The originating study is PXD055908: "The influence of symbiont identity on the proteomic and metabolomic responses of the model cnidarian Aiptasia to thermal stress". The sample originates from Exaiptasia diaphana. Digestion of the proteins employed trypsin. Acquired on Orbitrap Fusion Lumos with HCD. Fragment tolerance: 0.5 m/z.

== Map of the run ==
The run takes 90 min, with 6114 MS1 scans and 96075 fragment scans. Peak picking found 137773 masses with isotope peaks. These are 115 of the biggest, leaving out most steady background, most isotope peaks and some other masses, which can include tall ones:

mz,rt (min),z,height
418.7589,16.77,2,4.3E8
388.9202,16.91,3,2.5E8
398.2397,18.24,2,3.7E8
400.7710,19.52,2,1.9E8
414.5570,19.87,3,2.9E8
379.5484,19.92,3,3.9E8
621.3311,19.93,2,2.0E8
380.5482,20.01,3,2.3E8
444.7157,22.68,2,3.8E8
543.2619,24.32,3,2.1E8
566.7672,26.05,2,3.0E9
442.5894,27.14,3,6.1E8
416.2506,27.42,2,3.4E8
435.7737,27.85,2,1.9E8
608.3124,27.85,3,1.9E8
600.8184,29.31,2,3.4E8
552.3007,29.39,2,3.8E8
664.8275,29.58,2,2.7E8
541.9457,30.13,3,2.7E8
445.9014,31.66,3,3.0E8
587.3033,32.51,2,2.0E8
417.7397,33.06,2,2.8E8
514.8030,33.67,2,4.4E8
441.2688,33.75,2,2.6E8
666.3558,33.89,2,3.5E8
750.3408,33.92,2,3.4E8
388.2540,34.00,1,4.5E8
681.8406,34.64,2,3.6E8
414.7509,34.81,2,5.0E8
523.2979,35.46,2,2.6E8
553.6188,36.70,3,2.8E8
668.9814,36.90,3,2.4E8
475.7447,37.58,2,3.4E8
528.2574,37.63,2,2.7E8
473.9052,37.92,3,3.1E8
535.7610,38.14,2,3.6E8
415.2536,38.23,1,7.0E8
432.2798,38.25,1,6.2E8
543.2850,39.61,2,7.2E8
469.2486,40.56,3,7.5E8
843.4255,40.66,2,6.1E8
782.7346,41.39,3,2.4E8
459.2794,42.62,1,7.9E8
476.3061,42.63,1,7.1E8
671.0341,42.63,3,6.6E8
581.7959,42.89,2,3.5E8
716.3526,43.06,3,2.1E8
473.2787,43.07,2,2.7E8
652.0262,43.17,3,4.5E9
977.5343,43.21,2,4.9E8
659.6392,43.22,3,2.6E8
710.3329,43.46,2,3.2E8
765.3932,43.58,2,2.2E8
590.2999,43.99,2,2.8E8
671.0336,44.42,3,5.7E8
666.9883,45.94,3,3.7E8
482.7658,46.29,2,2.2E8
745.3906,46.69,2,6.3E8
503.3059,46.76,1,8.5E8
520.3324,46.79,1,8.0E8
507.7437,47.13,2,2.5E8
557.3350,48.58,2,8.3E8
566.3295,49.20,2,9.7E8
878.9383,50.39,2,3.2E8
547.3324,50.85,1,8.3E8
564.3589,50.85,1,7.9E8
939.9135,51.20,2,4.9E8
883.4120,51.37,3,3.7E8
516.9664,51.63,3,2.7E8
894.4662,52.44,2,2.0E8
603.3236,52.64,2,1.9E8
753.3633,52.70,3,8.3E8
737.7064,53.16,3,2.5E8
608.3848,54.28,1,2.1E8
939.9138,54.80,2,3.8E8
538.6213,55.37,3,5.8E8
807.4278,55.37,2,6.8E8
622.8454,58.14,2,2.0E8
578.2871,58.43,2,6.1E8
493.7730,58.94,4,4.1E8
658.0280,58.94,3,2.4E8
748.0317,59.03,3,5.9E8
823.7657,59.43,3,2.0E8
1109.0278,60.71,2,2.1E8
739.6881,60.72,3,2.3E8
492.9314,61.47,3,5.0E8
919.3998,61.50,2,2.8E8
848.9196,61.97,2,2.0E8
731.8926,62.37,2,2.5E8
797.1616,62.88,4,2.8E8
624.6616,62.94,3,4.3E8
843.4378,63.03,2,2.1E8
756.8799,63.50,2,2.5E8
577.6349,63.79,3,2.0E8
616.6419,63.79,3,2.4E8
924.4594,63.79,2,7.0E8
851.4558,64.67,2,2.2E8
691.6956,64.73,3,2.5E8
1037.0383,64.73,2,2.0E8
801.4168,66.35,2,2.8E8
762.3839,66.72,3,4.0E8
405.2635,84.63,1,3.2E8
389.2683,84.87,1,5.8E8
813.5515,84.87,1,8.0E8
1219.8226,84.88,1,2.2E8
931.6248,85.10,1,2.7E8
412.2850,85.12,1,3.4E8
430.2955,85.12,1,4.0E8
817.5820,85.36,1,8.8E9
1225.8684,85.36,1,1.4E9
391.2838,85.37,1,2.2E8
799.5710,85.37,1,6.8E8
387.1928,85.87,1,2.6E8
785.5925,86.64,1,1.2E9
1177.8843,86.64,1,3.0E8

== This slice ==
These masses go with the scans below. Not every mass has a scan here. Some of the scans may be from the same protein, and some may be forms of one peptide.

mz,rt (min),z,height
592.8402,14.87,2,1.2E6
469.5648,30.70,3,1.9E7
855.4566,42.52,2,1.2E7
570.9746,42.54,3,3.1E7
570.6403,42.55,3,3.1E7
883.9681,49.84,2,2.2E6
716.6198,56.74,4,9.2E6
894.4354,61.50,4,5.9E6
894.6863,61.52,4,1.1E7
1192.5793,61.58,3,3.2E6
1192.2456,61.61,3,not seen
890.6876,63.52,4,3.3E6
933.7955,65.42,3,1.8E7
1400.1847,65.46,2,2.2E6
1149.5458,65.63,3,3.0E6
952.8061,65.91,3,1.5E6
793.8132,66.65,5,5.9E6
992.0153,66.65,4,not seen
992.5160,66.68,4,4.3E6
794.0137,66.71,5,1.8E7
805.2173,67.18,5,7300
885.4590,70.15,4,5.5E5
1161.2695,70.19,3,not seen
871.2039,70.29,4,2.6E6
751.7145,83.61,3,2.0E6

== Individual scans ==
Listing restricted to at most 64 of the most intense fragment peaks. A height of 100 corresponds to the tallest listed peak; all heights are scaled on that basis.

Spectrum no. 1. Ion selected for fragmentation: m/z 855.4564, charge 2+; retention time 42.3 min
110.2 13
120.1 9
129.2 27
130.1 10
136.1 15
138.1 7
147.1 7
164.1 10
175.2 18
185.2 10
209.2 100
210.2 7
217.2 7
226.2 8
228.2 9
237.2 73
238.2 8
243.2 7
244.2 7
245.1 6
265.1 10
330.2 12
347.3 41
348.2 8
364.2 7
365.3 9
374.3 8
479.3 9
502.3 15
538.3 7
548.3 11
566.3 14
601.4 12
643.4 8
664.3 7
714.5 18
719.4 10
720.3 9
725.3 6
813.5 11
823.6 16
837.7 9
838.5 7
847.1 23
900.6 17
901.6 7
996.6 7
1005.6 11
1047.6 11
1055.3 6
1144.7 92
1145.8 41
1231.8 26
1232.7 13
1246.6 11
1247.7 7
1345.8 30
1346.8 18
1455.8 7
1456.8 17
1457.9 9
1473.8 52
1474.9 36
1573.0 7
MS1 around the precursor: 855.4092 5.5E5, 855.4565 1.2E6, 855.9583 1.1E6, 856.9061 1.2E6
Matched peaks: 175.2 = y1 | 374.3 = y3 | 502.3 = y4 | 601.4 = y5 | 714.5 = y6 | 813.5 = y7 | 900.6 = y8 | 1047.6 = y9 | 1144.7 = y10 | 1231.8 = y11 | 1345.8 = y12 | 1473.8 = y13 | 1573.0 = y14 | 237.2 = b2 | 365.3 = b3 | 479.3 = b4 | 566.3 = b5 | 996.6 = b9 | 1455.8 = y13-H2O | 1456.8 = y13-NH3 | 347.3 = b3-H2O | 548.3 = b5-H2O | 209.2 = a2 | 538.3 = a5 | 120.1 = imm. F | 901.6 = y8 iso1 | 1145.8 = y10 iso1 | 1232.7 = y11 iso1 | 1346.8 = y12 iso1 | 1457.9 = y13-NH3 iso1 | 1474.9 = y13 iso1
Ranked matches: {"HVQNSPFSVLVQAQR": "99%"}
Protein: Calponin-homology (CH) domain-containing protein (A0A913WYH0)

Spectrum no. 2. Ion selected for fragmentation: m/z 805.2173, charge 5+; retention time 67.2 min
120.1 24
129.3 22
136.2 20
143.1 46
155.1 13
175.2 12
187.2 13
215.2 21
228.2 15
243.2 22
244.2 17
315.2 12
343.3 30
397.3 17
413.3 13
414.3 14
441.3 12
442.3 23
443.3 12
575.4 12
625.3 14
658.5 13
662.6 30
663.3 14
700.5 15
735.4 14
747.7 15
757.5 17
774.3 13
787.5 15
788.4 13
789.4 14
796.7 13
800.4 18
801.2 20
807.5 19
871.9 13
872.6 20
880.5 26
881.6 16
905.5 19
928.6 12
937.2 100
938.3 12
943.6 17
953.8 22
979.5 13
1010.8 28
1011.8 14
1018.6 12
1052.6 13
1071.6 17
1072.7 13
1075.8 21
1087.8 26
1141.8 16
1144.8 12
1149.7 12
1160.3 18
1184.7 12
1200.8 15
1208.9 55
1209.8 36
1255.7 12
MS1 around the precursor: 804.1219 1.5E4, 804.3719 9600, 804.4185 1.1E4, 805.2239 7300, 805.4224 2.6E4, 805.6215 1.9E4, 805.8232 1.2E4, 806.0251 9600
Matched peaks: 658.5 = y6 | 872.6 = y8 | 943.6 = y9 | 1071.6 = y10 | 1184.7 = y11 | 700.5 = y13(2+) | 953.8 = y17(2+) | 1010.8 = y18(2+) | 1160.3 = y21(2+) | 1208.9 = y22(2+) | 228.2 = b2 | 343.3 = b3 | 442.3 = b4 | 662.6 = b12(2+) | 747.7 = b14(2+) | 937.2 = b18(2+) | 1255.7 = b23(2+) | 1018.6 = b9-H2O | 928.6 = b18-H2O(2+) | 143.1 = a1 | 315.2 = a3 | 120.1 = imm. F | 136.2 = imm. Y | 1072.7 = y10 iso1
Ranked matches: {"[Carbamidomethyl]-LGDVFPVNHTADVAIPGLENYDDLSKLQATLRGPNSK": "70%"}
Protein: Calponin-homology (CH) domain-containing protein (A0A913WYH0), if the peptide is right

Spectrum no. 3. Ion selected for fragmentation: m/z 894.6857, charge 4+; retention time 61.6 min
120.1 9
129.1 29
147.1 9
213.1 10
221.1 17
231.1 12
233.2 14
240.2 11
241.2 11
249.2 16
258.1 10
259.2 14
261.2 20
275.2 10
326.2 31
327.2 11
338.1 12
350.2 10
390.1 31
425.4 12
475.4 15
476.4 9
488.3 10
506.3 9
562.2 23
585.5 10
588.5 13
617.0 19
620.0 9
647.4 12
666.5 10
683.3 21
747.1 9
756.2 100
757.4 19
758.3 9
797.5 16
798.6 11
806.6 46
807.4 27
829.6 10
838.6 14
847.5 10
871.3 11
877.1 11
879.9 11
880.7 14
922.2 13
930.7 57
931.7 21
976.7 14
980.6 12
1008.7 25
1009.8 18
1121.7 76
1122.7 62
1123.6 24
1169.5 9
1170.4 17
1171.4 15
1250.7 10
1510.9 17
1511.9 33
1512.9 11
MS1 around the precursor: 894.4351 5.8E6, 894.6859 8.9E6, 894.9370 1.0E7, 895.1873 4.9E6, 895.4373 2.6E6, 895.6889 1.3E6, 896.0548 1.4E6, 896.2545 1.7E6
Matched peaks: 147.1 = y1 | 275.2 = y2 | 475.4 = y4 | 588.5 = y5 | 838.6 = y7 | 1121.7 = y10 | 1250.7 = y11 | 1510.9 = y13 | 756.2 = y13(2+) | 806.6 = y14(2+) | 930.7 = y16(2+) | 1008.7 = y18(2+) | 259.2 = b2 | 683.3 = b6 | 797.5 = b7 | 129.1 = y1-H2O | 258.1 = y2-NH3 | 338.1 = b3-H2O | 1169.5 = b10-H2O | 231.1 = a2 | 120.1 = imm. F | 1122.7 = y10 iso1
Ranked matches: {"EEPLDVNM[Oxidation]NEDGSLGVTFTPYEPGEHLISIKK picked at isotope +1": "95%"}
Protein: Calponin-homology (CH) domain-containing protein (A0A913WYH0)

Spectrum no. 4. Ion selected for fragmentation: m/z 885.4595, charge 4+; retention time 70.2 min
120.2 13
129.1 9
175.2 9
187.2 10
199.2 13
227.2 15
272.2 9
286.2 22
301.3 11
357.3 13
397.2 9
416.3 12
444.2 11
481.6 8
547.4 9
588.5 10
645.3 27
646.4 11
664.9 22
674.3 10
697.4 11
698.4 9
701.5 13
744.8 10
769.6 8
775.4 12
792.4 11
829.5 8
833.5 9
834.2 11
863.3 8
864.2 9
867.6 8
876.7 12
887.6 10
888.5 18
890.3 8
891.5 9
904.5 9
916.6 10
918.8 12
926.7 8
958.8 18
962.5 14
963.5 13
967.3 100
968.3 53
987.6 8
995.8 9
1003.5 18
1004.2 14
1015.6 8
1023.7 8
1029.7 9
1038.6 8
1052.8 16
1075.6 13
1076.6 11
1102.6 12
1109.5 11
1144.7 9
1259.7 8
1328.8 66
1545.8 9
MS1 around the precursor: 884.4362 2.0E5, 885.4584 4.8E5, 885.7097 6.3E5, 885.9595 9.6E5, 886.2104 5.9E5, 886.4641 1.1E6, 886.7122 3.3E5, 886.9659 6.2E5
Matched peaks: -
Ranked matches: no confident match

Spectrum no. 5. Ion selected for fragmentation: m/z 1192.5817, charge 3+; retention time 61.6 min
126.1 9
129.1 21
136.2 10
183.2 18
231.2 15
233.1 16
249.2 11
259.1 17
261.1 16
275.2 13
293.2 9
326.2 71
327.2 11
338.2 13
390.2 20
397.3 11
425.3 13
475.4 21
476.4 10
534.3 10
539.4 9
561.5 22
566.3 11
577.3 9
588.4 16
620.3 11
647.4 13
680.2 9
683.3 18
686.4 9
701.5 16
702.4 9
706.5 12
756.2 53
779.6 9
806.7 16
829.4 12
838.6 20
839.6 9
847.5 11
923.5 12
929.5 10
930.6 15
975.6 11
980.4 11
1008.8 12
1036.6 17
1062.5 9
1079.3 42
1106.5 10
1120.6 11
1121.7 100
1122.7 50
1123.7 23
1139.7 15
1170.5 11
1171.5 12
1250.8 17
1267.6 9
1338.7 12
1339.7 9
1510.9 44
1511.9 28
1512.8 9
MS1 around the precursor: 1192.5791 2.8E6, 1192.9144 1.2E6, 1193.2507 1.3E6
Matched peaks: 275.2 = y2 | 475.4 = y4 | 588.4 = y5 | 701.5 = y6 | 838.6 = y7 | 1121.7 = y10 | 561.5 = y10(2+) | 1250.8 = y11 | 1510.9 = y13 | 756.2 = y13(2+) | 806.7 = y14(2+) | 930.6 = y16(2+) | 980.4 = y17(2+) | 1008.8 = y18(2+) | 1106.5 = y30(3+) | 259.1 = b2 | 683.3 = b6 | 129.1 = y1-H2O | 338.2 = b3-H2O | 566.3 = b5-H2O | 1170.5 = b10-NH3 | 231.2 = a2 | 136.2 = imm. Y | 702.4 = y6 iso1 | 839.6 = y7 iso1 | 1122.7 = y10 iso1 | 1511.9 = y13 iso1
Ranked matches: {"EEPLDVNM[Oxidation]NEDGSLGVTFTPYEPGEHLISIKK picked at isotope +1": "90%"}
Protein: Calponin-homology (CH) domain-containing protein (A0A913WYH0)

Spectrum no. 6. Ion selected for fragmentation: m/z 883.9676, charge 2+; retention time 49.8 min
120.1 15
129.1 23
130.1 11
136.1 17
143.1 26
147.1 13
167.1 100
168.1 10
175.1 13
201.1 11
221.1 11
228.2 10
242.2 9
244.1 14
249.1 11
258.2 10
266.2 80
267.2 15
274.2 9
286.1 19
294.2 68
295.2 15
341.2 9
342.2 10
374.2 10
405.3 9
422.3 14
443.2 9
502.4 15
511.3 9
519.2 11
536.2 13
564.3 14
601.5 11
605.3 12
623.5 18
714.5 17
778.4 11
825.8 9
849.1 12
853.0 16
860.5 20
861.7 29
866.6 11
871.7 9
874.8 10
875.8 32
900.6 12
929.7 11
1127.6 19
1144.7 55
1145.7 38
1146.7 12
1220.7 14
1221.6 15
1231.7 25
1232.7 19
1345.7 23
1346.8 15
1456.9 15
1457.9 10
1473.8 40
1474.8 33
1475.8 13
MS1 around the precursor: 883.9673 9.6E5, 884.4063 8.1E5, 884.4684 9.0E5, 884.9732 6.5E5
Matched peaks: 175.1 = y1 | 374.2 = y3 | 502.4 = y4 | 601.5 = y5 | 714.5 = y6 | 900.6 = y8 | 1144.7 = y10 | 1231.7 = y11 | 1345.7 = y12 | 1473.8 = y13 | 294.2 = b2 | 422.3 = b3 | 536.2 = b4 | 623.5 = b5 | 405.3 = b3-NH3 | 519.2 = b4-NH3 | 605.3 = b5-H2O | 167.1 = a1 | 266.2 = a2 | 875.8 = parent-NH3(2+) | 120.1 = imm. F | 1145.7 = y10 iso1 | 1232.7 = y11 iso1 | 1346.8 = y12 iso1 | 1474.8 = y13 iso1
Ranked matches: {"[Carbamidomethyl]-HVQNSPFSVLVQAQR": "45%", "H[Carbamidomethyl]VQNSPFSVLVQAQR": "25%"}
Same sequence; the site is what is uncertain.
Protein: Calponin-homology (CH) domain-containing protein (A0A913WYH0), if the peptide is right

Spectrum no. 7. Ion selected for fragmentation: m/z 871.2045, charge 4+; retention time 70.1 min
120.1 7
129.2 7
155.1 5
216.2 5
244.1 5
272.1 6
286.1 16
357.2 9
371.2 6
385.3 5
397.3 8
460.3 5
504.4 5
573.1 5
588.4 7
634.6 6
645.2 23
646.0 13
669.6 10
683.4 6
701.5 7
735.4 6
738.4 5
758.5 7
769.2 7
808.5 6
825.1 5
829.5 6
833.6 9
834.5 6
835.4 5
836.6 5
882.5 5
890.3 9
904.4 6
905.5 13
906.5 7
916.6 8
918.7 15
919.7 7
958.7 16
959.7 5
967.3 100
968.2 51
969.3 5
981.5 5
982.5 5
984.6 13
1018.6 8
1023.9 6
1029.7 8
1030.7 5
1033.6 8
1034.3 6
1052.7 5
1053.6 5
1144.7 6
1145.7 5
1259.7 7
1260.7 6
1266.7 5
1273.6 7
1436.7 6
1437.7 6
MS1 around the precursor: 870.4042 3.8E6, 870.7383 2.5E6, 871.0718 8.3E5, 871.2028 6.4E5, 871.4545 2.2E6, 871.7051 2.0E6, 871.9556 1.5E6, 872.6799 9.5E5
Matched peaks: 460.3 = y4 | 588.4 = y5 | 701.5 = y6 | 829.5 = y7 | 916.6 = y8 | 1029.7 = y9 | 1144.7 = y10 | 1259.7 = y11 | 833.6 = y14(2+) | 890.3 = y15(2+) | 918.7 = y16(2+) | 967.3 = y17(2+) | 645.2 = y17(3+) | 984.6 = y27(3+) | 286.1 = b3 | 385.3 = b4 | 1266.7 = b12 | 1436.7 = b14 | 371.2 = y3-H2O | 958.7 = y17-NH3(2+) | 357.2 = a4 | 120.1 = imm. F | 1145.7 = y10 iso1 | 1260.7 = y11 iso1 | 1437.7 = b14 iso1
Ranked matches: {"LGDVFPVNHTADVAIPGLENYDDLSKLQATLR": "99%"}
Protein: Calponin-homology (CH) domain-containing protein (A0A913WYH0)

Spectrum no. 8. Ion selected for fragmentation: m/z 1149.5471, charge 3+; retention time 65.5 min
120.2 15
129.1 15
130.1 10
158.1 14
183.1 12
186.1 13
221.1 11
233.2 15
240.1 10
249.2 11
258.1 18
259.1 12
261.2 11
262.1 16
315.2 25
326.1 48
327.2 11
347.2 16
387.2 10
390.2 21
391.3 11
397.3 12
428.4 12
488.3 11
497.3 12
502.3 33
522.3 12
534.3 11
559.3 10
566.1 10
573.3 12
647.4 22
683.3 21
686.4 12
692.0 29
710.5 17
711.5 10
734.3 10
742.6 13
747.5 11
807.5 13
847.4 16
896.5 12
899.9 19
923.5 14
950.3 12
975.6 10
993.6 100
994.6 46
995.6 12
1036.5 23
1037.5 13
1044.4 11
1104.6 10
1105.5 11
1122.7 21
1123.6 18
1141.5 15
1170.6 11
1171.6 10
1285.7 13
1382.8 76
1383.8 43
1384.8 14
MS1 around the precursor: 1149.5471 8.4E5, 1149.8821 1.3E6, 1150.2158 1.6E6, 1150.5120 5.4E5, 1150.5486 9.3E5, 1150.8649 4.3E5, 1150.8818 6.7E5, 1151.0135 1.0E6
Matched peaks: 347.2 = y3 | 573.3 = y5 | 710.5 = y6 | 896.5 = y8 | 993.6 = y9 | 497.3 = y9(2+) | 1122.7 = y10 | 1285.7 = y11 | 1382.8 = y12 | 692.0 = y12(2+) | 742.6 = y13(2+) | 683.3 = b6 | 129.1 = y1-H2O | 975.6 = y9-H2O | 899.9 = b17-H2O(2+) | 120.2 = imm. F | 994.6 = y9 iso1 | 1123.6 = y10 iso1 | 1383.8 = y12 iso1
Ranked matches: {"EEPLDVNM[Oxidation]NEDGSLGVTFTPYEPGEHLISIK": "90%"}
Protein: Calponin-homology (CH) domain-containing protein (A0A913WYH0)

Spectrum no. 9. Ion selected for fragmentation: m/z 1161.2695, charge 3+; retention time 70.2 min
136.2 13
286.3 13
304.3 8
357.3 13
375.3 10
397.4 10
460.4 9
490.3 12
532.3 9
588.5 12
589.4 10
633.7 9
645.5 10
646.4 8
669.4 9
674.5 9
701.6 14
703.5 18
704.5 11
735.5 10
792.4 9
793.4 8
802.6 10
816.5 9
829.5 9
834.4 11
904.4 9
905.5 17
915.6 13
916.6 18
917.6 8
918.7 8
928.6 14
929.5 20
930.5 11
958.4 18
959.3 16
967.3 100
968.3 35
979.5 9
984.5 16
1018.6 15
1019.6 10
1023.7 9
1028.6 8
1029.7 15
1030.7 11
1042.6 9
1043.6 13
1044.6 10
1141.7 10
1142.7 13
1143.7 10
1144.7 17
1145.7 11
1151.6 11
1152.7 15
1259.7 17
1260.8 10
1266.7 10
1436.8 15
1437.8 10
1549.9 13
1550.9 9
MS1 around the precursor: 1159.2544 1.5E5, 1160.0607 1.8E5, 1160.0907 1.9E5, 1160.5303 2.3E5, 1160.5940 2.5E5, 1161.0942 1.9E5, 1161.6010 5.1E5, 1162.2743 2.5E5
The same neutral mass as scan 7, at another charge and at about the same time. The peaks in common include that scan's y7, y8, y9, y10, y11, y16(2+), y17(2+) and y27(3+).
Matched peaks: 460.4 = y4 | 588.5 = y5 | 701.6 = y6 | 829.5 = y7 | 916.6 = y8 | 1029.7 = y9 | 1144.7 = y10 | 1259.7 = y11 | 918.7 = y16(2+) | 967.3 = y17(2+) | 1023.7 = y18(2+) | 984.5 = y27(3+) | 286.3 = b3 | 532.3 = b5 | 979.5 = b9 | 490.3 = b9(2+) | 1151.6 = b11 | 1266.7 = b12 | 1436.8 = b14 | 1549.9 = b15 | 357.3 = a4 | 136.2 = imm. Y | 917.6 = y8 iso1 | 1145.7 = y10 iso1 | 1260.8 = y11 iso1 | 1437.8 = b14 iso1 | 1550.9 = b15 iso1
Ranked matches: {"LGDVFPVNHTADVAIPGLENYDDLSKLQATLR": "99%"}
Protein: Calponin-homology (CH) domain-containing protein (A0A913WYH0)

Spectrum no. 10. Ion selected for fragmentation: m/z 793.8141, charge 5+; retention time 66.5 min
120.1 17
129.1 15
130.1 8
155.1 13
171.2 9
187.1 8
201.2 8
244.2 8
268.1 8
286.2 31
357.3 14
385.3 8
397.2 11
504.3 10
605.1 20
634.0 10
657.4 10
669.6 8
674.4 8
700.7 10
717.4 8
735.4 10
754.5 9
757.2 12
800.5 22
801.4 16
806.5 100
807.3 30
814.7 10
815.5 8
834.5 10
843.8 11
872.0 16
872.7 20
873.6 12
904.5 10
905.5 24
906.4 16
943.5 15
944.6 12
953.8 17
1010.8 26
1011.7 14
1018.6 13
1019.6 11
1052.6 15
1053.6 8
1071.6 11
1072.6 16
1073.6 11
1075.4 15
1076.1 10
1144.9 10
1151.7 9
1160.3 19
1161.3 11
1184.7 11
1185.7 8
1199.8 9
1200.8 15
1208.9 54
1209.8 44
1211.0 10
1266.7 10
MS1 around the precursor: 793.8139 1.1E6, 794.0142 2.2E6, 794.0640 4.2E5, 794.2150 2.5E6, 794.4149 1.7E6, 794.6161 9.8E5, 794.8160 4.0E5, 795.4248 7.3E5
Compared with scan 7, this peptide measures about 483.25 Da heavier. Recurring here: scan 7's b3, b4 and b12. Moved by the same mass, divided by the ion's charge: scan 7's y4 to 943.5 (y9 here), y5 to 1071.6 (y10 here), y6 to 1184.7 (y11 here), y14(2+) to 1075.4 (y19(2+) here), y16(2+) to 1160.3 (y21(2+) here).
Matched peaks: 872.7 = y8 | 943.5 = y9 | 1071.6 = y10 | 1184.7 = y11 | 700.7 = y13(2+) | 757.2 = y14(2+) | 814.7 = y15(2+) | 953.8 = y17(2+) | 1010.8 = y18(2+) | 1075.4 = y19(2+) | 717.4 = y19(3+) | 1160.3 = y21(2+) | 1208.9 = y22(2+) | 806.5 = y22(3+) | 171.2 = b2 | 286.2 = b3 | 385.3 = b4 | 1151.7 = b11 | 1266.7 = b12 | 634.0 = b12(2+) | 129.1 = y1-H2O | 754.5 = y7-NH3 | 268.1 = b3-H2O | 357.3 = a4 | 504.3 = a5 | 1052.6 = a10 | 674.4 = y18(3+) or b13-H2O(2+) | 120.1 = imm. F | 873.6 = y8 iso1 | 1185.7 = y11 iso1
Ranked matches: {"LGDVFPVNHTADVAIPGLENYDDLSKLQATLRGPNSK": "99%"}
Protein: Calponin-homology (CH) domain-containing protein (A0A913WYH0)

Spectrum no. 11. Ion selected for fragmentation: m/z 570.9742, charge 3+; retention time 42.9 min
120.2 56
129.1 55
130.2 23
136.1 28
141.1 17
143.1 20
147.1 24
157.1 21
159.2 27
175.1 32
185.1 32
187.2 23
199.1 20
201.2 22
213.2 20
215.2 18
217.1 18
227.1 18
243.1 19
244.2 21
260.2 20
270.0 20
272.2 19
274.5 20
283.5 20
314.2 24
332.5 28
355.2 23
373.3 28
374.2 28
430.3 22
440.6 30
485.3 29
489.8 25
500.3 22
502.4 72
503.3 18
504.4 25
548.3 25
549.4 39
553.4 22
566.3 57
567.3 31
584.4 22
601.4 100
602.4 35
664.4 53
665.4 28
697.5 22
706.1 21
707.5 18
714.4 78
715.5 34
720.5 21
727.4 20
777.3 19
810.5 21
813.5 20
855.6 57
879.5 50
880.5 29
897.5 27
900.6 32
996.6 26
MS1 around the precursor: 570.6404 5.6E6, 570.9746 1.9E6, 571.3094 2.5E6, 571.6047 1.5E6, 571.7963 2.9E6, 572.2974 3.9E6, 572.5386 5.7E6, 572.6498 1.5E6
Matched peaks: 175.1 = y1 | 374.2 = y3 | 502.4 = y4 | 601.4 = y5 | 714.4 = y6 | 813.5 = y7 | 900.6 = y8 | 566.3 = b5 | 332.5 = b6(2+) | 810.5 = b7 | 897.5 = b8 | 996.6 = b9 | 485.3 = y4-NH3 | 584.4 = y5-NH3 | 697.5 = y6-NH3 | 548.3 = b5-H2O | 879.5 = b8-H2O | 489.8 = b9-H2O(2+) | 120.2 = imm. F | 503.3 = y4 iso1 | 602.4 = y5 iso1 | 715.5 = y6 iso1 | 880.5 = b8-H2O iso1
Ranked matches: {"HVQNSPFSVLVQAQR picked at isotope +1": "99%"}
Protein: Calponin-homology (CH) domain-containing protein (A0A913WYH0)

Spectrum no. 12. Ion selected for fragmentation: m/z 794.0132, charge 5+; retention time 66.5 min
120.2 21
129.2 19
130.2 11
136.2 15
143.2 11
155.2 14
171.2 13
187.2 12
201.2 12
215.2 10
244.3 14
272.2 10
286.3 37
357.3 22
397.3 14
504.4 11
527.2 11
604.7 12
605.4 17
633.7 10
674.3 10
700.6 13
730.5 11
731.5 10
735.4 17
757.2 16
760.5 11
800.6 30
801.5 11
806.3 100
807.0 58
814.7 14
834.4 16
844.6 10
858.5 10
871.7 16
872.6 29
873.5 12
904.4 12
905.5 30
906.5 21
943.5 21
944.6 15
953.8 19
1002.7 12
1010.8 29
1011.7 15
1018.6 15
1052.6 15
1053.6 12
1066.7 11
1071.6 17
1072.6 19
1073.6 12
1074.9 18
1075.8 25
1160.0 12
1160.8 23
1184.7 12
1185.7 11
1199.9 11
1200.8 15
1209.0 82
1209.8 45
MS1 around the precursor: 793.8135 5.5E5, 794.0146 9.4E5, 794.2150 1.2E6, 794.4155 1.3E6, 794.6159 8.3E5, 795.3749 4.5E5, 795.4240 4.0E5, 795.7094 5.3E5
Matched peaks: 872.6 = y8 | 943.5 = y9 | 1071.6 = y10 | 1184.7 = y11 | 757.2 = y14(2+) | 953.8 = y17(2+) | 1010.8 = y18(2+) | 1160.0 = y21(2+) | 1209.0 = y22(2+) | 806.3 = y22(3+) | 171.2 = b2 | 286.3 = b3 | 129.2 = y1-H2O | 143.2 = a2 | 357.3 = a4 | 674.3 = y18(3+) or b13-H2O(2+) | 700.6 = y13(2+) or a7 | 120.2 = imm. F | 136.2 = imm. Y | 873.5 = y8 iso1 | 944.6 = y9 iso1
Ranked matches: {"LGDVFPVNHTADVAIPGLENYDDLSKLQATLRGPNSK picked at isotope +1": "85%"}
Protein: Calponin-homology (CH) domain-containing protein (A0A913WYH0)

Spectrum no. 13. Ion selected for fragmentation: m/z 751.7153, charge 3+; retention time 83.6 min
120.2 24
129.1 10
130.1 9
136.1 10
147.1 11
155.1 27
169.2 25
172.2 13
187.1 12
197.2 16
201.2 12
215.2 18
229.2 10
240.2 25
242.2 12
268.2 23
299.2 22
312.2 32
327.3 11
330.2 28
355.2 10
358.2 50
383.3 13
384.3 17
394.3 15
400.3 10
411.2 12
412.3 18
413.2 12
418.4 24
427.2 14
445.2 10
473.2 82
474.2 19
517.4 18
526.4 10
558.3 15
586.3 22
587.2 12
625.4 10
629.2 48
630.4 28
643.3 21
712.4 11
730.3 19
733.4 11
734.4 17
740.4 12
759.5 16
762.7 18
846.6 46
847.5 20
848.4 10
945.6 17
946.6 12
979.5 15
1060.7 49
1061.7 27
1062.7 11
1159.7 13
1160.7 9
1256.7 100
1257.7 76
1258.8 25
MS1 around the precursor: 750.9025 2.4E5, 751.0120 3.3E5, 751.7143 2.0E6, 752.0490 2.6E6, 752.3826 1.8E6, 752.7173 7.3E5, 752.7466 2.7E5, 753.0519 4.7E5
Matched peaks: 147.1 = y1 | 418.4 = y4 | 517.4 = y5 | 759.5 = y7 | 846.6 = y8 | 945.6 = y9 | 1060.7 = y10 | 1159.7 = y11 | 1256.7 = y12 | 629.2 = y12(2+) | 762.7 = y15(2+) | 358.2 = b3 | 473.2 = b4 | 586.3 = b5 | 643.3 = b6 | 730.3 = b7 | 129.1 = y1-H2O | 400.3 = y4-H2O | 625.4 = b6-H2O | 712.4 = b7-H2O | 979.5 = b10-H2O | 330.2 = a3 | 445.2 = a4 | 558.3 = a5 | 474.2 = b4 iso1 | 847.5 = y8 iso1 | 946.6 = y9 iso1 | 1061.7 = y10 iso1 | 1160.7 = y11 iso1 | 1257.7 = y12 iso1
Ranked matches: {"C[Pyro-carbamidomethyl]DVDLGSPGIPVDVSELVGTLK": "65%"}
Protein: Calponin-homology (CH) domain-containing protein (A0A913WYH0), if the peptide is right

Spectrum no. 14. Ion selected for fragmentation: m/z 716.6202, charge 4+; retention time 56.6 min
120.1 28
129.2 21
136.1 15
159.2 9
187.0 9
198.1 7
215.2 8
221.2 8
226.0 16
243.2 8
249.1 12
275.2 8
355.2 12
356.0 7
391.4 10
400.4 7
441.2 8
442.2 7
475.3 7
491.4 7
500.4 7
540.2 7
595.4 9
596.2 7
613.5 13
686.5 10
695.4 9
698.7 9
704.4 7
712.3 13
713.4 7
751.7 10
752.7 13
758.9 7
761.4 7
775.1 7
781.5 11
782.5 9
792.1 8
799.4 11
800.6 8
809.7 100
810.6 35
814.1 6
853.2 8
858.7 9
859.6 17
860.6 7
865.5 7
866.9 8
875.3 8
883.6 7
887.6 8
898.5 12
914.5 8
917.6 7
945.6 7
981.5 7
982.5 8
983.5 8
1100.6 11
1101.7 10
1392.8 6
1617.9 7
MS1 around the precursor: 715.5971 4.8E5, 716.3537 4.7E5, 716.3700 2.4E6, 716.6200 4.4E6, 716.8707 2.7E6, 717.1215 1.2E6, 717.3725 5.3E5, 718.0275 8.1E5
Matched peaks: 275.2 = y2 | 475.3 = y4 | 914.5 = y7 | 1100.6 = y9 | 1392.8 = y11 | 1617.9 = y13 | 809.7 = y13(2+) | 540.2 = y13(3+) | 983.5 = y16(2+) | 243.2 = b2 | 613.5 = b6 | 799.4 = b8 | 400.4 = b8(2+) | 898.5 = b9 | 500.4 = b10(2+) | 129.2 = y1-H2O | 226.0 = b2-NH3 | 595.4 = b6-H2O | 695.4 = b7-NH3 | 781.5 = b8-H2O | 981.5 = b10-H2O | 982.5 = b10-NH3 | 215.2 = a2 | 751.7 = y6 or y12-H2O(2+) | 120.1 = imm. F | 136.1 = imm. Y
Ranked matches: {"KNPDGTVSVTFVPQEYGEYYLTVKK picked at isotope +1": "98%"}
Protein: Calponin-homology (CH) domain-containing protein (A0A913WYH0)

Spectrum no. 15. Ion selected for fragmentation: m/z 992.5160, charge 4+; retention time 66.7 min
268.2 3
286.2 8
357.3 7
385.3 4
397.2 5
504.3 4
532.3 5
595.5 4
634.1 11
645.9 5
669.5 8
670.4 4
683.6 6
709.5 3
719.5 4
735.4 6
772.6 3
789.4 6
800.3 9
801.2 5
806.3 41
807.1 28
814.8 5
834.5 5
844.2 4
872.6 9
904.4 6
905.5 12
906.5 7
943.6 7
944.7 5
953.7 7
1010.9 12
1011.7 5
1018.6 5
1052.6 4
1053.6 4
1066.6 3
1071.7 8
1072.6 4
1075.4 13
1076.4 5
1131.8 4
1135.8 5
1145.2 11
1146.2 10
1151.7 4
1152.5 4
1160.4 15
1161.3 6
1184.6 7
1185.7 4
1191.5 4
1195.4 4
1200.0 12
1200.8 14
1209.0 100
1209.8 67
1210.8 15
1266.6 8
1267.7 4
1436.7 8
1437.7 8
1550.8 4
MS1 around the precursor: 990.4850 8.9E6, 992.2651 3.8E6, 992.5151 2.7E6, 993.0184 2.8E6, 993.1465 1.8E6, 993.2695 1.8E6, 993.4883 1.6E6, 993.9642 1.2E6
Matched peaks: 872.6 = y8 | 943.6 = y9 | 1071.7 = y10 | 1184.6 = y11 | 1010.9 = y18(2+) | 1075.4 = y19(2+) | 1131.8 = y20(2+) | 1160.4 = y21(2+) | 1209.0 = y22(2+) | 806.3 = y22(3+) | 286.2 = b3 | 385.3 = b4 | 532.3 = b5 | 1151.7 = b11 | 1266.6 = b12 | 634.1 = b12(2+) | 1436.7 = b14 | 1053.6 = y10-H2O | 800.3 = y22-H2O(3+) | 268.2 = b3-H2O | 357.3 = a4 | 504.3 = a5 | 1052.6 = a10 | 1072.6 = y10 iso1 | 1185.7 = y11 iso1 | 1267.7 = b12 iso1 | 1437.7 = b14 iso1
Ranked matches: {"LGDVFPVNHTADVAIPGLENYDDLSKLQATLRGPNSK picked at isotope +2": "90%"}
Protein: Calponin-homology (CH) domain-containing protein (A0A913WYH0)

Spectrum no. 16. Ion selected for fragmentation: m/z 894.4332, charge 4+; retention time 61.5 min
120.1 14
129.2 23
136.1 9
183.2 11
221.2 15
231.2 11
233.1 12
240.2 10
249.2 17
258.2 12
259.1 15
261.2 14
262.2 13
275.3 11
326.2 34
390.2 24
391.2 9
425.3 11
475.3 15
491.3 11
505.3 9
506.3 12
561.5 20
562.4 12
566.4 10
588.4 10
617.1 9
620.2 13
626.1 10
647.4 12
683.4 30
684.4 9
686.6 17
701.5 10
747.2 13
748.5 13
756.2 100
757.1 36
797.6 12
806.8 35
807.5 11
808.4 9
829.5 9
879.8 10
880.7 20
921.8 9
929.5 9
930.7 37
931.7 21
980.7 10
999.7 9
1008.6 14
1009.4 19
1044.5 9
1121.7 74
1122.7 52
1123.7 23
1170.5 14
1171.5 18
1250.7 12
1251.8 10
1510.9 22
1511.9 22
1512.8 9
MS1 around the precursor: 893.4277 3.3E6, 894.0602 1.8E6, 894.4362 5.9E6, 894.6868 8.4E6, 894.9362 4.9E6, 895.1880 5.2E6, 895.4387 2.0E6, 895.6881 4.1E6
Against scan 8, the neutral mass is about 128.08 Da heavier. Shared peaks include scan 8's b6. Shifted by that mass, divided by the ion's charge: that scan's y3 to 475.3 (y4 here), y5 to 701.5 (y6 here), y9 to 1121.7 (y10 here), y9(2+) to 561.5 (y10(2+) here), y10 to 1250.7 (y11 here).
Matched peaks: 275.3 = y2 | 475.3 = y4 | 588.4 = y5 | 701.5 = y6 | 1121.7 = y10 | 561.5 = y10(2+) | 1250.7 = y11 | 626.1 = y11(2+) | 1510.9 = y13 | 756.2 = y13(2+) | 806.8 = y14(2+) | 930.7 = y16(2+) | 1008.6 = y18(2+) | 259.1 = b2 | 683.4 = b6 | 129.2 = y1-H2O | 999.7 = y18-H2O(2+) | 566.4 = b5-H2O | 1170.5 = b10-NH3 | 231.2 = a2 | 120.1 = imm. F | 136.1 = imm. Y | 684.4 = b6 iso1 | 1122.7 = y10 iso1 | 1251.8 = y11 iso1 | 1511.9 = y13 iso1
Ranked matches: {"EEPLDVNM[Oxidation]NEDGSLGVTFTPYEPGEHLISIKK": "90%"}
Protein: Calponin-homology (CH) domain-containing protein (A0A913WYH0)

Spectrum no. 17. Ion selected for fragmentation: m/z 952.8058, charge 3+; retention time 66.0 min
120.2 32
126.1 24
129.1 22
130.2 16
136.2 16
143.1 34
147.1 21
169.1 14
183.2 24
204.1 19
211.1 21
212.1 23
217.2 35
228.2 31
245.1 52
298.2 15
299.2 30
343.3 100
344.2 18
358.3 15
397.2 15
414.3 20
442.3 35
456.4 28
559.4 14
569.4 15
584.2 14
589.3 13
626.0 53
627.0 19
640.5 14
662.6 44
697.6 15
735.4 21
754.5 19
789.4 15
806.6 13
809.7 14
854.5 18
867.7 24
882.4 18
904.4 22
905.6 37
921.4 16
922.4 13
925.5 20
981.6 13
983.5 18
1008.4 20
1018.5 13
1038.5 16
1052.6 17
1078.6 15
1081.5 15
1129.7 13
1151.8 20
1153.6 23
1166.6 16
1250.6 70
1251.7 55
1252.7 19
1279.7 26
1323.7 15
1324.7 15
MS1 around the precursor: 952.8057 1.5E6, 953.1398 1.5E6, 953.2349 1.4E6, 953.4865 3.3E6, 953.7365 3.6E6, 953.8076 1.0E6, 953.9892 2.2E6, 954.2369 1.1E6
Matched peaks: 147.1 = y1 | 854.5 = y7 | 983.5 = y8 | 1153.6 = y10 | 1250.6 = y11 | 626.0 = y11(2+) | 228.2 = b2 | 343.3 = b3 | 442.3 = b4 | 589.3 = b5 | 569.4 = b10(2+) | 1323.7 = b12 | 662.6 = b12(2+) | 129.1 = y1-H2O | 217.2 = y2-NH3 | 559.4 = y5-H2O | 1078.6 = y9-H2O | 882.4 = b8-NH3 | 1018.5 = b9-H2O | 143.1 = a1 | 414.3 = a4 | 120.2 = imm. F | 136.2 = imm. Y | 1251.7 = y11 iso1 | 1324.7 = b12 iso1
Ranked matches: {"[Carbamidomethyl]-LGDVFPVNHTADVAIPGLENYDDLSK": "40%"}
Protein: Calponin-homology (CH) domain-containing protein (A0A913WYH0), if the peptide is right

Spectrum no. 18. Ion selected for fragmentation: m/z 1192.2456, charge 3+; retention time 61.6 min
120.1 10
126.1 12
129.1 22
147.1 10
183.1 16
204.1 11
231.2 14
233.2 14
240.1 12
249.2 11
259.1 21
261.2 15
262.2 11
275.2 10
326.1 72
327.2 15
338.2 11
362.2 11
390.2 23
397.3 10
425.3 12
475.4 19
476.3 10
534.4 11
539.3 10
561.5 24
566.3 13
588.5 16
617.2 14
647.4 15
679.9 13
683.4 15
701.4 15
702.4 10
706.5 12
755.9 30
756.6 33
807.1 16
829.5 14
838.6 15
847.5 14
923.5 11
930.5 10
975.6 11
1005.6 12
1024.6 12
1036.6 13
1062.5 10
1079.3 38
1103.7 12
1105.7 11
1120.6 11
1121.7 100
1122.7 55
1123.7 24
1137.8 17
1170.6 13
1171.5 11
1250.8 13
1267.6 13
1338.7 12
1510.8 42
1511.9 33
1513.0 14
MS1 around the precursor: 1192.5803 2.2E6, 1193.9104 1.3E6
Same neutral mass as scan 16, at another charge and at about the same time. Shared peaks include that scan's y5, y6, y10, y10(2+), y11, y13, y13(2+) and y16(2+).
Matched peaks: 147.1 = y1 | 275.2 = y2 | 475.4 = y4 | 588.5 = y5 | 701.4 = y6 | 838.6 = y7 | 1024.6 = y9 | 1121.7 = y10 | 561.5 = y10(2+) | 1250.8 = y11 | 1510.8 = y13 | 755.9 = y13(2+) | 930.5 = y16(2+) | 259.1 = b2 | 683.4 = b6 | 129.1 = y1-H2O | 1103.7 = y10-H2O | 338.2 = b3-H2O | 566.3 = b5-H2O | 1170.6 = b10-NH3 | 231.2 = a2 | 120.1 = imm. F | 1122.7 = y10 iso1 | 1171.5 = b10-NH3 iso1 | 1511.9 = y13 iso1
Ranked matches: {"EEPLDVNM[Oxidation]NEDGSLGVTFTPYEPGEHLISIKK": "90%"}
Protein: Calponin-homology (CH) domain-containing protein (A0A913WYH0)

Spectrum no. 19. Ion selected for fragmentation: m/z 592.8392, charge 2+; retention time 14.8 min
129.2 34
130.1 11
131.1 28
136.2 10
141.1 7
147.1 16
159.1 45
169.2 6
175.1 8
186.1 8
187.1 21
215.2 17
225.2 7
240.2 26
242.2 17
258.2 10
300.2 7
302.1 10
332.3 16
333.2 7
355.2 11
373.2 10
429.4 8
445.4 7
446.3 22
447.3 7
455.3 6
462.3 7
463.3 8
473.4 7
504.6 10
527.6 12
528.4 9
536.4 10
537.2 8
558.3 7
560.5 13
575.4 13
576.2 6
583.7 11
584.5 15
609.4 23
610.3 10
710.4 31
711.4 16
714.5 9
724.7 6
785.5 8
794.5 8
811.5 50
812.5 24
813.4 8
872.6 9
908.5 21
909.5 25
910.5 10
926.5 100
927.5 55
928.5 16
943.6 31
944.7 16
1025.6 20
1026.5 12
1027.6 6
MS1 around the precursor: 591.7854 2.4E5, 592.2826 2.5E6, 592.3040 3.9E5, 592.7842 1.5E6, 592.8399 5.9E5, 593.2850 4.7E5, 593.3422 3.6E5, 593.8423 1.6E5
Matched peaks: 147.1 = y1 | 445.4 = y4 | 872.6 = y8 | 943.6 = y9 | 536.4 = y10(2+) | 242.2 = b2 | 129.2 = y1-H2O | 926.5 = y9-NH3 | 225.2 = b2-NH3 | 583.7 = parent-H2O(2+) | 927.5 = y9-NH3 iso1 | 944.7 = y9 iso1
Ranked matches: {"LQATLRGPNSK": "75%"}
Protein: Calponin-homology (CH) domain-containing protein (A0A913WYH0), if the peptide is right

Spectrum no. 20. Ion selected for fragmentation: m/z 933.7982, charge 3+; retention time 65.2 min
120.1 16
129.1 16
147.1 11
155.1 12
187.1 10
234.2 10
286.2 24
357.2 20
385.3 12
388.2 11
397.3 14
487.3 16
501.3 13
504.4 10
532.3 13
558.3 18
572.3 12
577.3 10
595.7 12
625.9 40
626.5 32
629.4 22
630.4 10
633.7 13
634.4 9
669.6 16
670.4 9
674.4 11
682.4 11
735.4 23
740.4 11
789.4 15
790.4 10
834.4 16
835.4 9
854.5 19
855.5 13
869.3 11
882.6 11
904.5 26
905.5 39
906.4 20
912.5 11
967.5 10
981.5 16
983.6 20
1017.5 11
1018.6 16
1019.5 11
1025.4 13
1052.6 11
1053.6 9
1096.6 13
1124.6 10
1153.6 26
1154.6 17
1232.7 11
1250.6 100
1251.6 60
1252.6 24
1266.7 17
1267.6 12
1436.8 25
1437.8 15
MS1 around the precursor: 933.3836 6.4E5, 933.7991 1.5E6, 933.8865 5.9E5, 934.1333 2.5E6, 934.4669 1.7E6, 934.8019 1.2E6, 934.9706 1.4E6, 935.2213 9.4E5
Relative to scan 9, the neutral mass is about 682.41 Da lighter. Recurring here: scan 9's b3, b5, b12 and b14. Moved by the same mass, divided by the ion's charge: scan 9's y7 to 147.1 (y1 here), y8 to 234.2 (y2 here), y11 to 577.3 (y5 here), y17(2+) to 625.9 (y11(2+) here), y18(2+) to 682.4 (y12(2+) here).
Matched peaks: 147.1 = y1 | 234.2 = y2 | 577.3 = y5 | 740.4 = y6 | 854.5 = y7 | 983.6 = y8 | 1096.6 = y9 | 1153.6 = y10 | 1250.6 = y11 | 625.9 = y11(2+) | 682.4 = y12(2+) | 286.2 = b3 | 385.3 = b4 | 532.3 = b5 | 629.4 = b6 | 1266.7 = b12 | 1436.8 = b14 | 129.1 = y1-H2O | 1232.7 = y11-H2O | 674.4 = b13-H2O(2+) | 357.2 = a4 | 504.4 = a5 | 1052.6 = a10 | 120.1 = imm. F | 630.4 = b6 iso1 | 855.5 = y7 iso1 | 1154.6 = y10 iso1 | 1251.6 = y11 iso1 | 1267.6 = b12 iso1 | 1437.8 = b14 iso1
Ranked matches: {"LGDVFPVNHTADVAIPGLENYDDLSK": "99%"}
Protein: Calponin-homology (CH) domain-containing protein (A0A913WYH0)

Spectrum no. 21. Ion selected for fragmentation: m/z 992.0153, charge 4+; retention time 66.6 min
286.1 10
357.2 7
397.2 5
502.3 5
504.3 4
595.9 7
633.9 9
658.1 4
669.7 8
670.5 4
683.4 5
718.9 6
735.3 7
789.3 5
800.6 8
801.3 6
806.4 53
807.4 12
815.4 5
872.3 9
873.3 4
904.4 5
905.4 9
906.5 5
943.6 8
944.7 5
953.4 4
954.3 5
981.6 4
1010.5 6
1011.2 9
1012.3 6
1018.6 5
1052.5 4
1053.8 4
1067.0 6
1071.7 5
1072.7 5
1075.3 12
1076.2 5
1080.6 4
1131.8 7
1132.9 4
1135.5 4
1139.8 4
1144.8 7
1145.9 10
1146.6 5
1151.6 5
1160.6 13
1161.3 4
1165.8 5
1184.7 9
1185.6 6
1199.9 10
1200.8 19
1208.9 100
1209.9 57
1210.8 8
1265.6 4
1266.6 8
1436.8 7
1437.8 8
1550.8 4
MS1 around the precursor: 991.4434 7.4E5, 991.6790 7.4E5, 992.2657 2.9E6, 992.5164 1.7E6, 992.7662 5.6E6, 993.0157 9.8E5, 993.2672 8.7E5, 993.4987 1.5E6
Same neutral mass as scan 10, in a different charge state and at about the same time. Recurring here: that scan's b12(2+), y9, y10, y11, y18(2+), y19(2+), y22(2+) and y22(3+).
Matched peaks: 502.3 = y5 | 943.6 = y9 | 1071.7 = y10 | 1184.7 = y11 | 872.3 = y16(2+) | 1010.5 = y18(2+) | 1075.3 = y19(2+) | 1131.8 = y20(2+) | 1208.9 = y22(2+) | 806.4 = y22(3+) | 286.1 = b3 | 1080.6 = b10 | 1151.6 = b11 | 1266.6 = b12 | 633.9 = b12(2+) | 683.4 = b13(2+) | 1436.8 = b14 | 718.9 = b14(2+) | 1199.9 = y22-H2O(2+) | 357.2 = a4 | 504.3 = a5 | 1052.5 = a10 | 1160.6 = b22-H2O(2+) or y21(2+) | 944.7 = y9 iso1 | 1185.6 = y11 iso1
Ranked matches: {"LGDVFPVNHTADVAIPGLENYDDLSKLQATLRGPNSK": "99%"}
Protein: Calponin-homology (CH) domain-containing protein (A0A913WYH0)

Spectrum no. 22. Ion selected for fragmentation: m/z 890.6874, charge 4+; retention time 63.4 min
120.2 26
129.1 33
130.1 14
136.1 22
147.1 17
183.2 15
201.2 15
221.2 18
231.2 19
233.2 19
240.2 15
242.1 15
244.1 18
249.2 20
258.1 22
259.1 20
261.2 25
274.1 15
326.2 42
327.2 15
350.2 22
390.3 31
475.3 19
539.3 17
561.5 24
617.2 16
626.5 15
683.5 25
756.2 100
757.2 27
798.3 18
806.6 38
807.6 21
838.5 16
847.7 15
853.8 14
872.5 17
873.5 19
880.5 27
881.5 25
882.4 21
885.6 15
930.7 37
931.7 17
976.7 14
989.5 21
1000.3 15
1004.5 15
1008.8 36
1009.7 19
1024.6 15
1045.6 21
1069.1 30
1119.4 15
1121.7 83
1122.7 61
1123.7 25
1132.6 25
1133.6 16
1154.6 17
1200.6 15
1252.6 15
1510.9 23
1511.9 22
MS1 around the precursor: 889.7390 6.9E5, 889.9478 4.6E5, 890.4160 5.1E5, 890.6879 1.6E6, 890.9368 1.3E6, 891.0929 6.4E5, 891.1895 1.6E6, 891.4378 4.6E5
Matched peaks: 147.1 = y1 | 475.3 = y4 | 838.5 = y7 | 1024.6 = y9 | 1121.7 = y10 | 561.5 = y10(2+) | 1510.9 = y13 | 756.2 = y13(2+) | 806.6 = y14(2+) | 930.7 = y16(2+) | 1008.8 = y18(2+) | 683.5 = b6 | 129.1 = y1-H2O | 258.1 = y2-NH3 | 1154.6 = b10-NH3 | 231.2 = a2 | 120.2 = imm. F | 136.1 = imm. Y | 1122.7 = y10 iso1 | 1511.9 = y13 iso1
Ranked matches: {"EEPLDVNMNEDGSLGVTFTPYEPGEHLISIKK picked at isotope +1": "85%"}
Protein: Calponin-homology (CH) domain-containing protein (A0A913WYH0)

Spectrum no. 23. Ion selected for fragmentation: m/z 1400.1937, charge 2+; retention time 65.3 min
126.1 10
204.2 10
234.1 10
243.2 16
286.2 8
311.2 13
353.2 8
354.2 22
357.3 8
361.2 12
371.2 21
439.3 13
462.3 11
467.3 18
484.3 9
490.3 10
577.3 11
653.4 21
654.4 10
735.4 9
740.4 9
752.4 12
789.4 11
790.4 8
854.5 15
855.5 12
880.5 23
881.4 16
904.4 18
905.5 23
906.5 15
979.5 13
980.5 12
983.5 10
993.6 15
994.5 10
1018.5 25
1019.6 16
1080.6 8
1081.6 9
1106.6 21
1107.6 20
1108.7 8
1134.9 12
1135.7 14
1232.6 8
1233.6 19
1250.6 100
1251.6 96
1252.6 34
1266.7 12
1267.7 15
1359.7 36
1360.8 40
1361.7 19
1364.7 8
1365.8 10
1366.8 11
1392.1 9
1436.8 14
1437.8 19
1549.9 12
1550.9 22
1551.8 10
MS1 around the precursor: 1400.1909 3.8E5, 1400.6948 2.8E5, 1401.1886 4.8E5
Same neutral mass as scan 20, in a different charge state and at about the same time. Recurring here: that scan's b12, b14, y2, y5, y6, y7, y8 and y11.
Matched peaks: 234.1 = y2 | 462.3 = y4 | 577.3 = y5 | 740.4 = y6 | 854.5 = y7 | 983.5 = y8 | 1250.6 = y11 | 286.2 = b3 | 979.5 = b9 | 1080.6 = b10 | 1266.7 = b12 | 1365.8 = b13 | 1436.8 = b14 | 1549.9 = b15 | 1232.6 = y11-H2O | 1233.6 = y11-NH3 | 357.3 = a4 | 1251.6 = y11 iso1
Ranked matches: {"LGDVFPVNHTADVAIPGLENYDDLSK": "99%"}
Protein: Calponin-homology (CH) domain-containing protein (A0A913WYH0)

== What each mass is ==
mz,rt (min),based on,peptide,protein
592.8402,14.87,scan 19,LQATLRGPNSK (uncertain),"Calponin-homology (CH) domain-containing protein (A0A913WYH0), if the peptide is right"
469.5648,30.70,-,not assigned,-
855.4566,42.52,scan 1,HVQNSPFSVLVQAQR,Calponin-homology (CH) domain-containing protein (A0A913WYH0)
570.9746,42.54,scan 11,HVQNSPFSVLVQAQR picked at isotope +1,Calponin-homology (CH) domain-containing protein (A0A913WYH0)
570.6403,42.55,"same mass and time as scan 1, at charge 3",HVQNSPFSVLVQAQR,Calponin-homology (CH) domain-containing protein (A0A913WYH0)
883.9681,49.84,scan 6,[Carbamidomethyl]-HVQNSPFSVLVQAQR (only a guess),"Calponin-homology (CH) domain-containing protein (A0A913WYH0), if the peptide is right"
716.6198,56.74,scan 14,KNPDGTVSVTFVPQEYGEYYLTVKK picked at isotope +1,Calponin-homology (CH) domain-containing protein (A0A913WYH0)
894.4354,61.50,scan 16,EEPLDVNM[Oxidation]NEDGSLGVTFTPYEPGEHLISIKK,Calponin-homology (CH) domain-containing protein (A0A913WYH0)
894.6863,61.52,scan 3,EEPLDVNM[Oxidation]NEDGSLGVTFTPYEPGEHLISIKK picked at isotope +1,Calponin-homology (CH) domain-containing protein (A0A913WYH0)
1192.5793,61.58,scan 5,EEPLDVNM[Oxidation]NEDGSLGVTFTPYEPGEHLISIKK picked at isotope +1,Calponin-homology (CH) domain-containing protein (A0A913WYH0)
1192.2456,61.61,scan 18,EEPLDVNM[Oxidation]NEDGSLGVTFTPYEPGEHLISIKK,Calponin-homology (CH) domain-containing protein (A0A913WYH0)
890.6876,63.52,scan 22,EEPLDVNMNEDGSLGVTFTPYEPGEHLISIKK picked at isotope +1,Calponin-homology (CH) domain-containing protein (A0A913WYH0)
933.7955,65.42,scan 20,LGDVFPVNHTADVAIPGLENYDDLSK,Calponin-homology (CH) domain-containing protein (A0A913WYH0)
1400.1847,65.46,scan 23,LGDVFPVNHTADVAIPGLENYDDLSK,Calponin-homology (CH) domain-containing protein (A0A913WYH0)
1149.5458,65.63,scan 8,EEPLDVNM[Oxidation]NEDGSLGVTFTPYEPGEHLISIK,Calponin-homology (CH) domain-containing protein (A0A913WYH0)
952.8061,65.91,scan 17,[Carbamidomethyl]-LGDVFPVNHTADVAIPGLENYDDLSK (only a guess),"Calponin-homology (CH) domain-containing protein (A0A913WYH0), if the peptide is right"
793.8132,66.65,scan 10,LGDVFPVNHTADVAIPGLENYDDLSKLQATLRGPNSK,Calponin-homology (CH) domain-containing protein (A0A913WYH0)
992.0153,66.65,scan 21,LGDVFPVNHTADVAIPGLENYDDLSKLQATLRGPNSK,Calponin-homology (CH) domain-containing protein (A0A913WYH0)
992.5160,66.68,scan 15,LGDVFPVNHTADVAIPGLENYDDLSKLQATLRGPNSK picked at isotope +2,Calponin-homology (CH) domain-containing protein (A0A913WYH0)
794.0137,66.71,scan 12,LGDVFPVNHTADVAIPGLENYDDLSKLQATLRGPNSK picked at isotope +1,Calponin-homology (CH) domain-containing protein (A0A913WYH0)
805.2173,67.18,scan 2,[Carbamidomethyl]-LGDVFPVNHTADVAIPGLENYDDLSKLQATLRGPNSK (uncertain),"Calponin-homology (CH) domain-containing protein (A0A913WYH0), if the peptide is right"
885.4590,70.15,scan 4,not assigned,-
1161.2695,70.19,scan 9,LGDVFPVNHTADVAIPGLENYDDLSKLQATLR,Calponin-homology (CH) domain-containing protein (A0A913WYH0)
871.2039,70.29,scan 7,LGDVFPVNHTADVAIPGLENYDDLSKLQATLR,Calponin-homology (CH) domain-containing protein (A0A913WYH0)
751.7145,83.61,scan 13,C[Pyro-carbamidomethyl]DVDLGSPGIPVDVSELVGTLK (uncertain),"Calponin-homology (CH) domain-containing protein (A0A913WYH0), if the peptide is right"

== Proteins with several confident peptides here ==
- Scans 1, 3, 5, 7, 8, 9, 10, 11, 12, 14, 15, 16, 18, 20, 21, 22 and 23: 7 peptides of Calponin-homology (CH) domain-containing protein (A0A913WYH0). These scans cover residues 2063-2094, 2098-2149 and 2158-2182 of its 3233 residues. Scans 2, 6, 13, 17 and 19 may belong here too.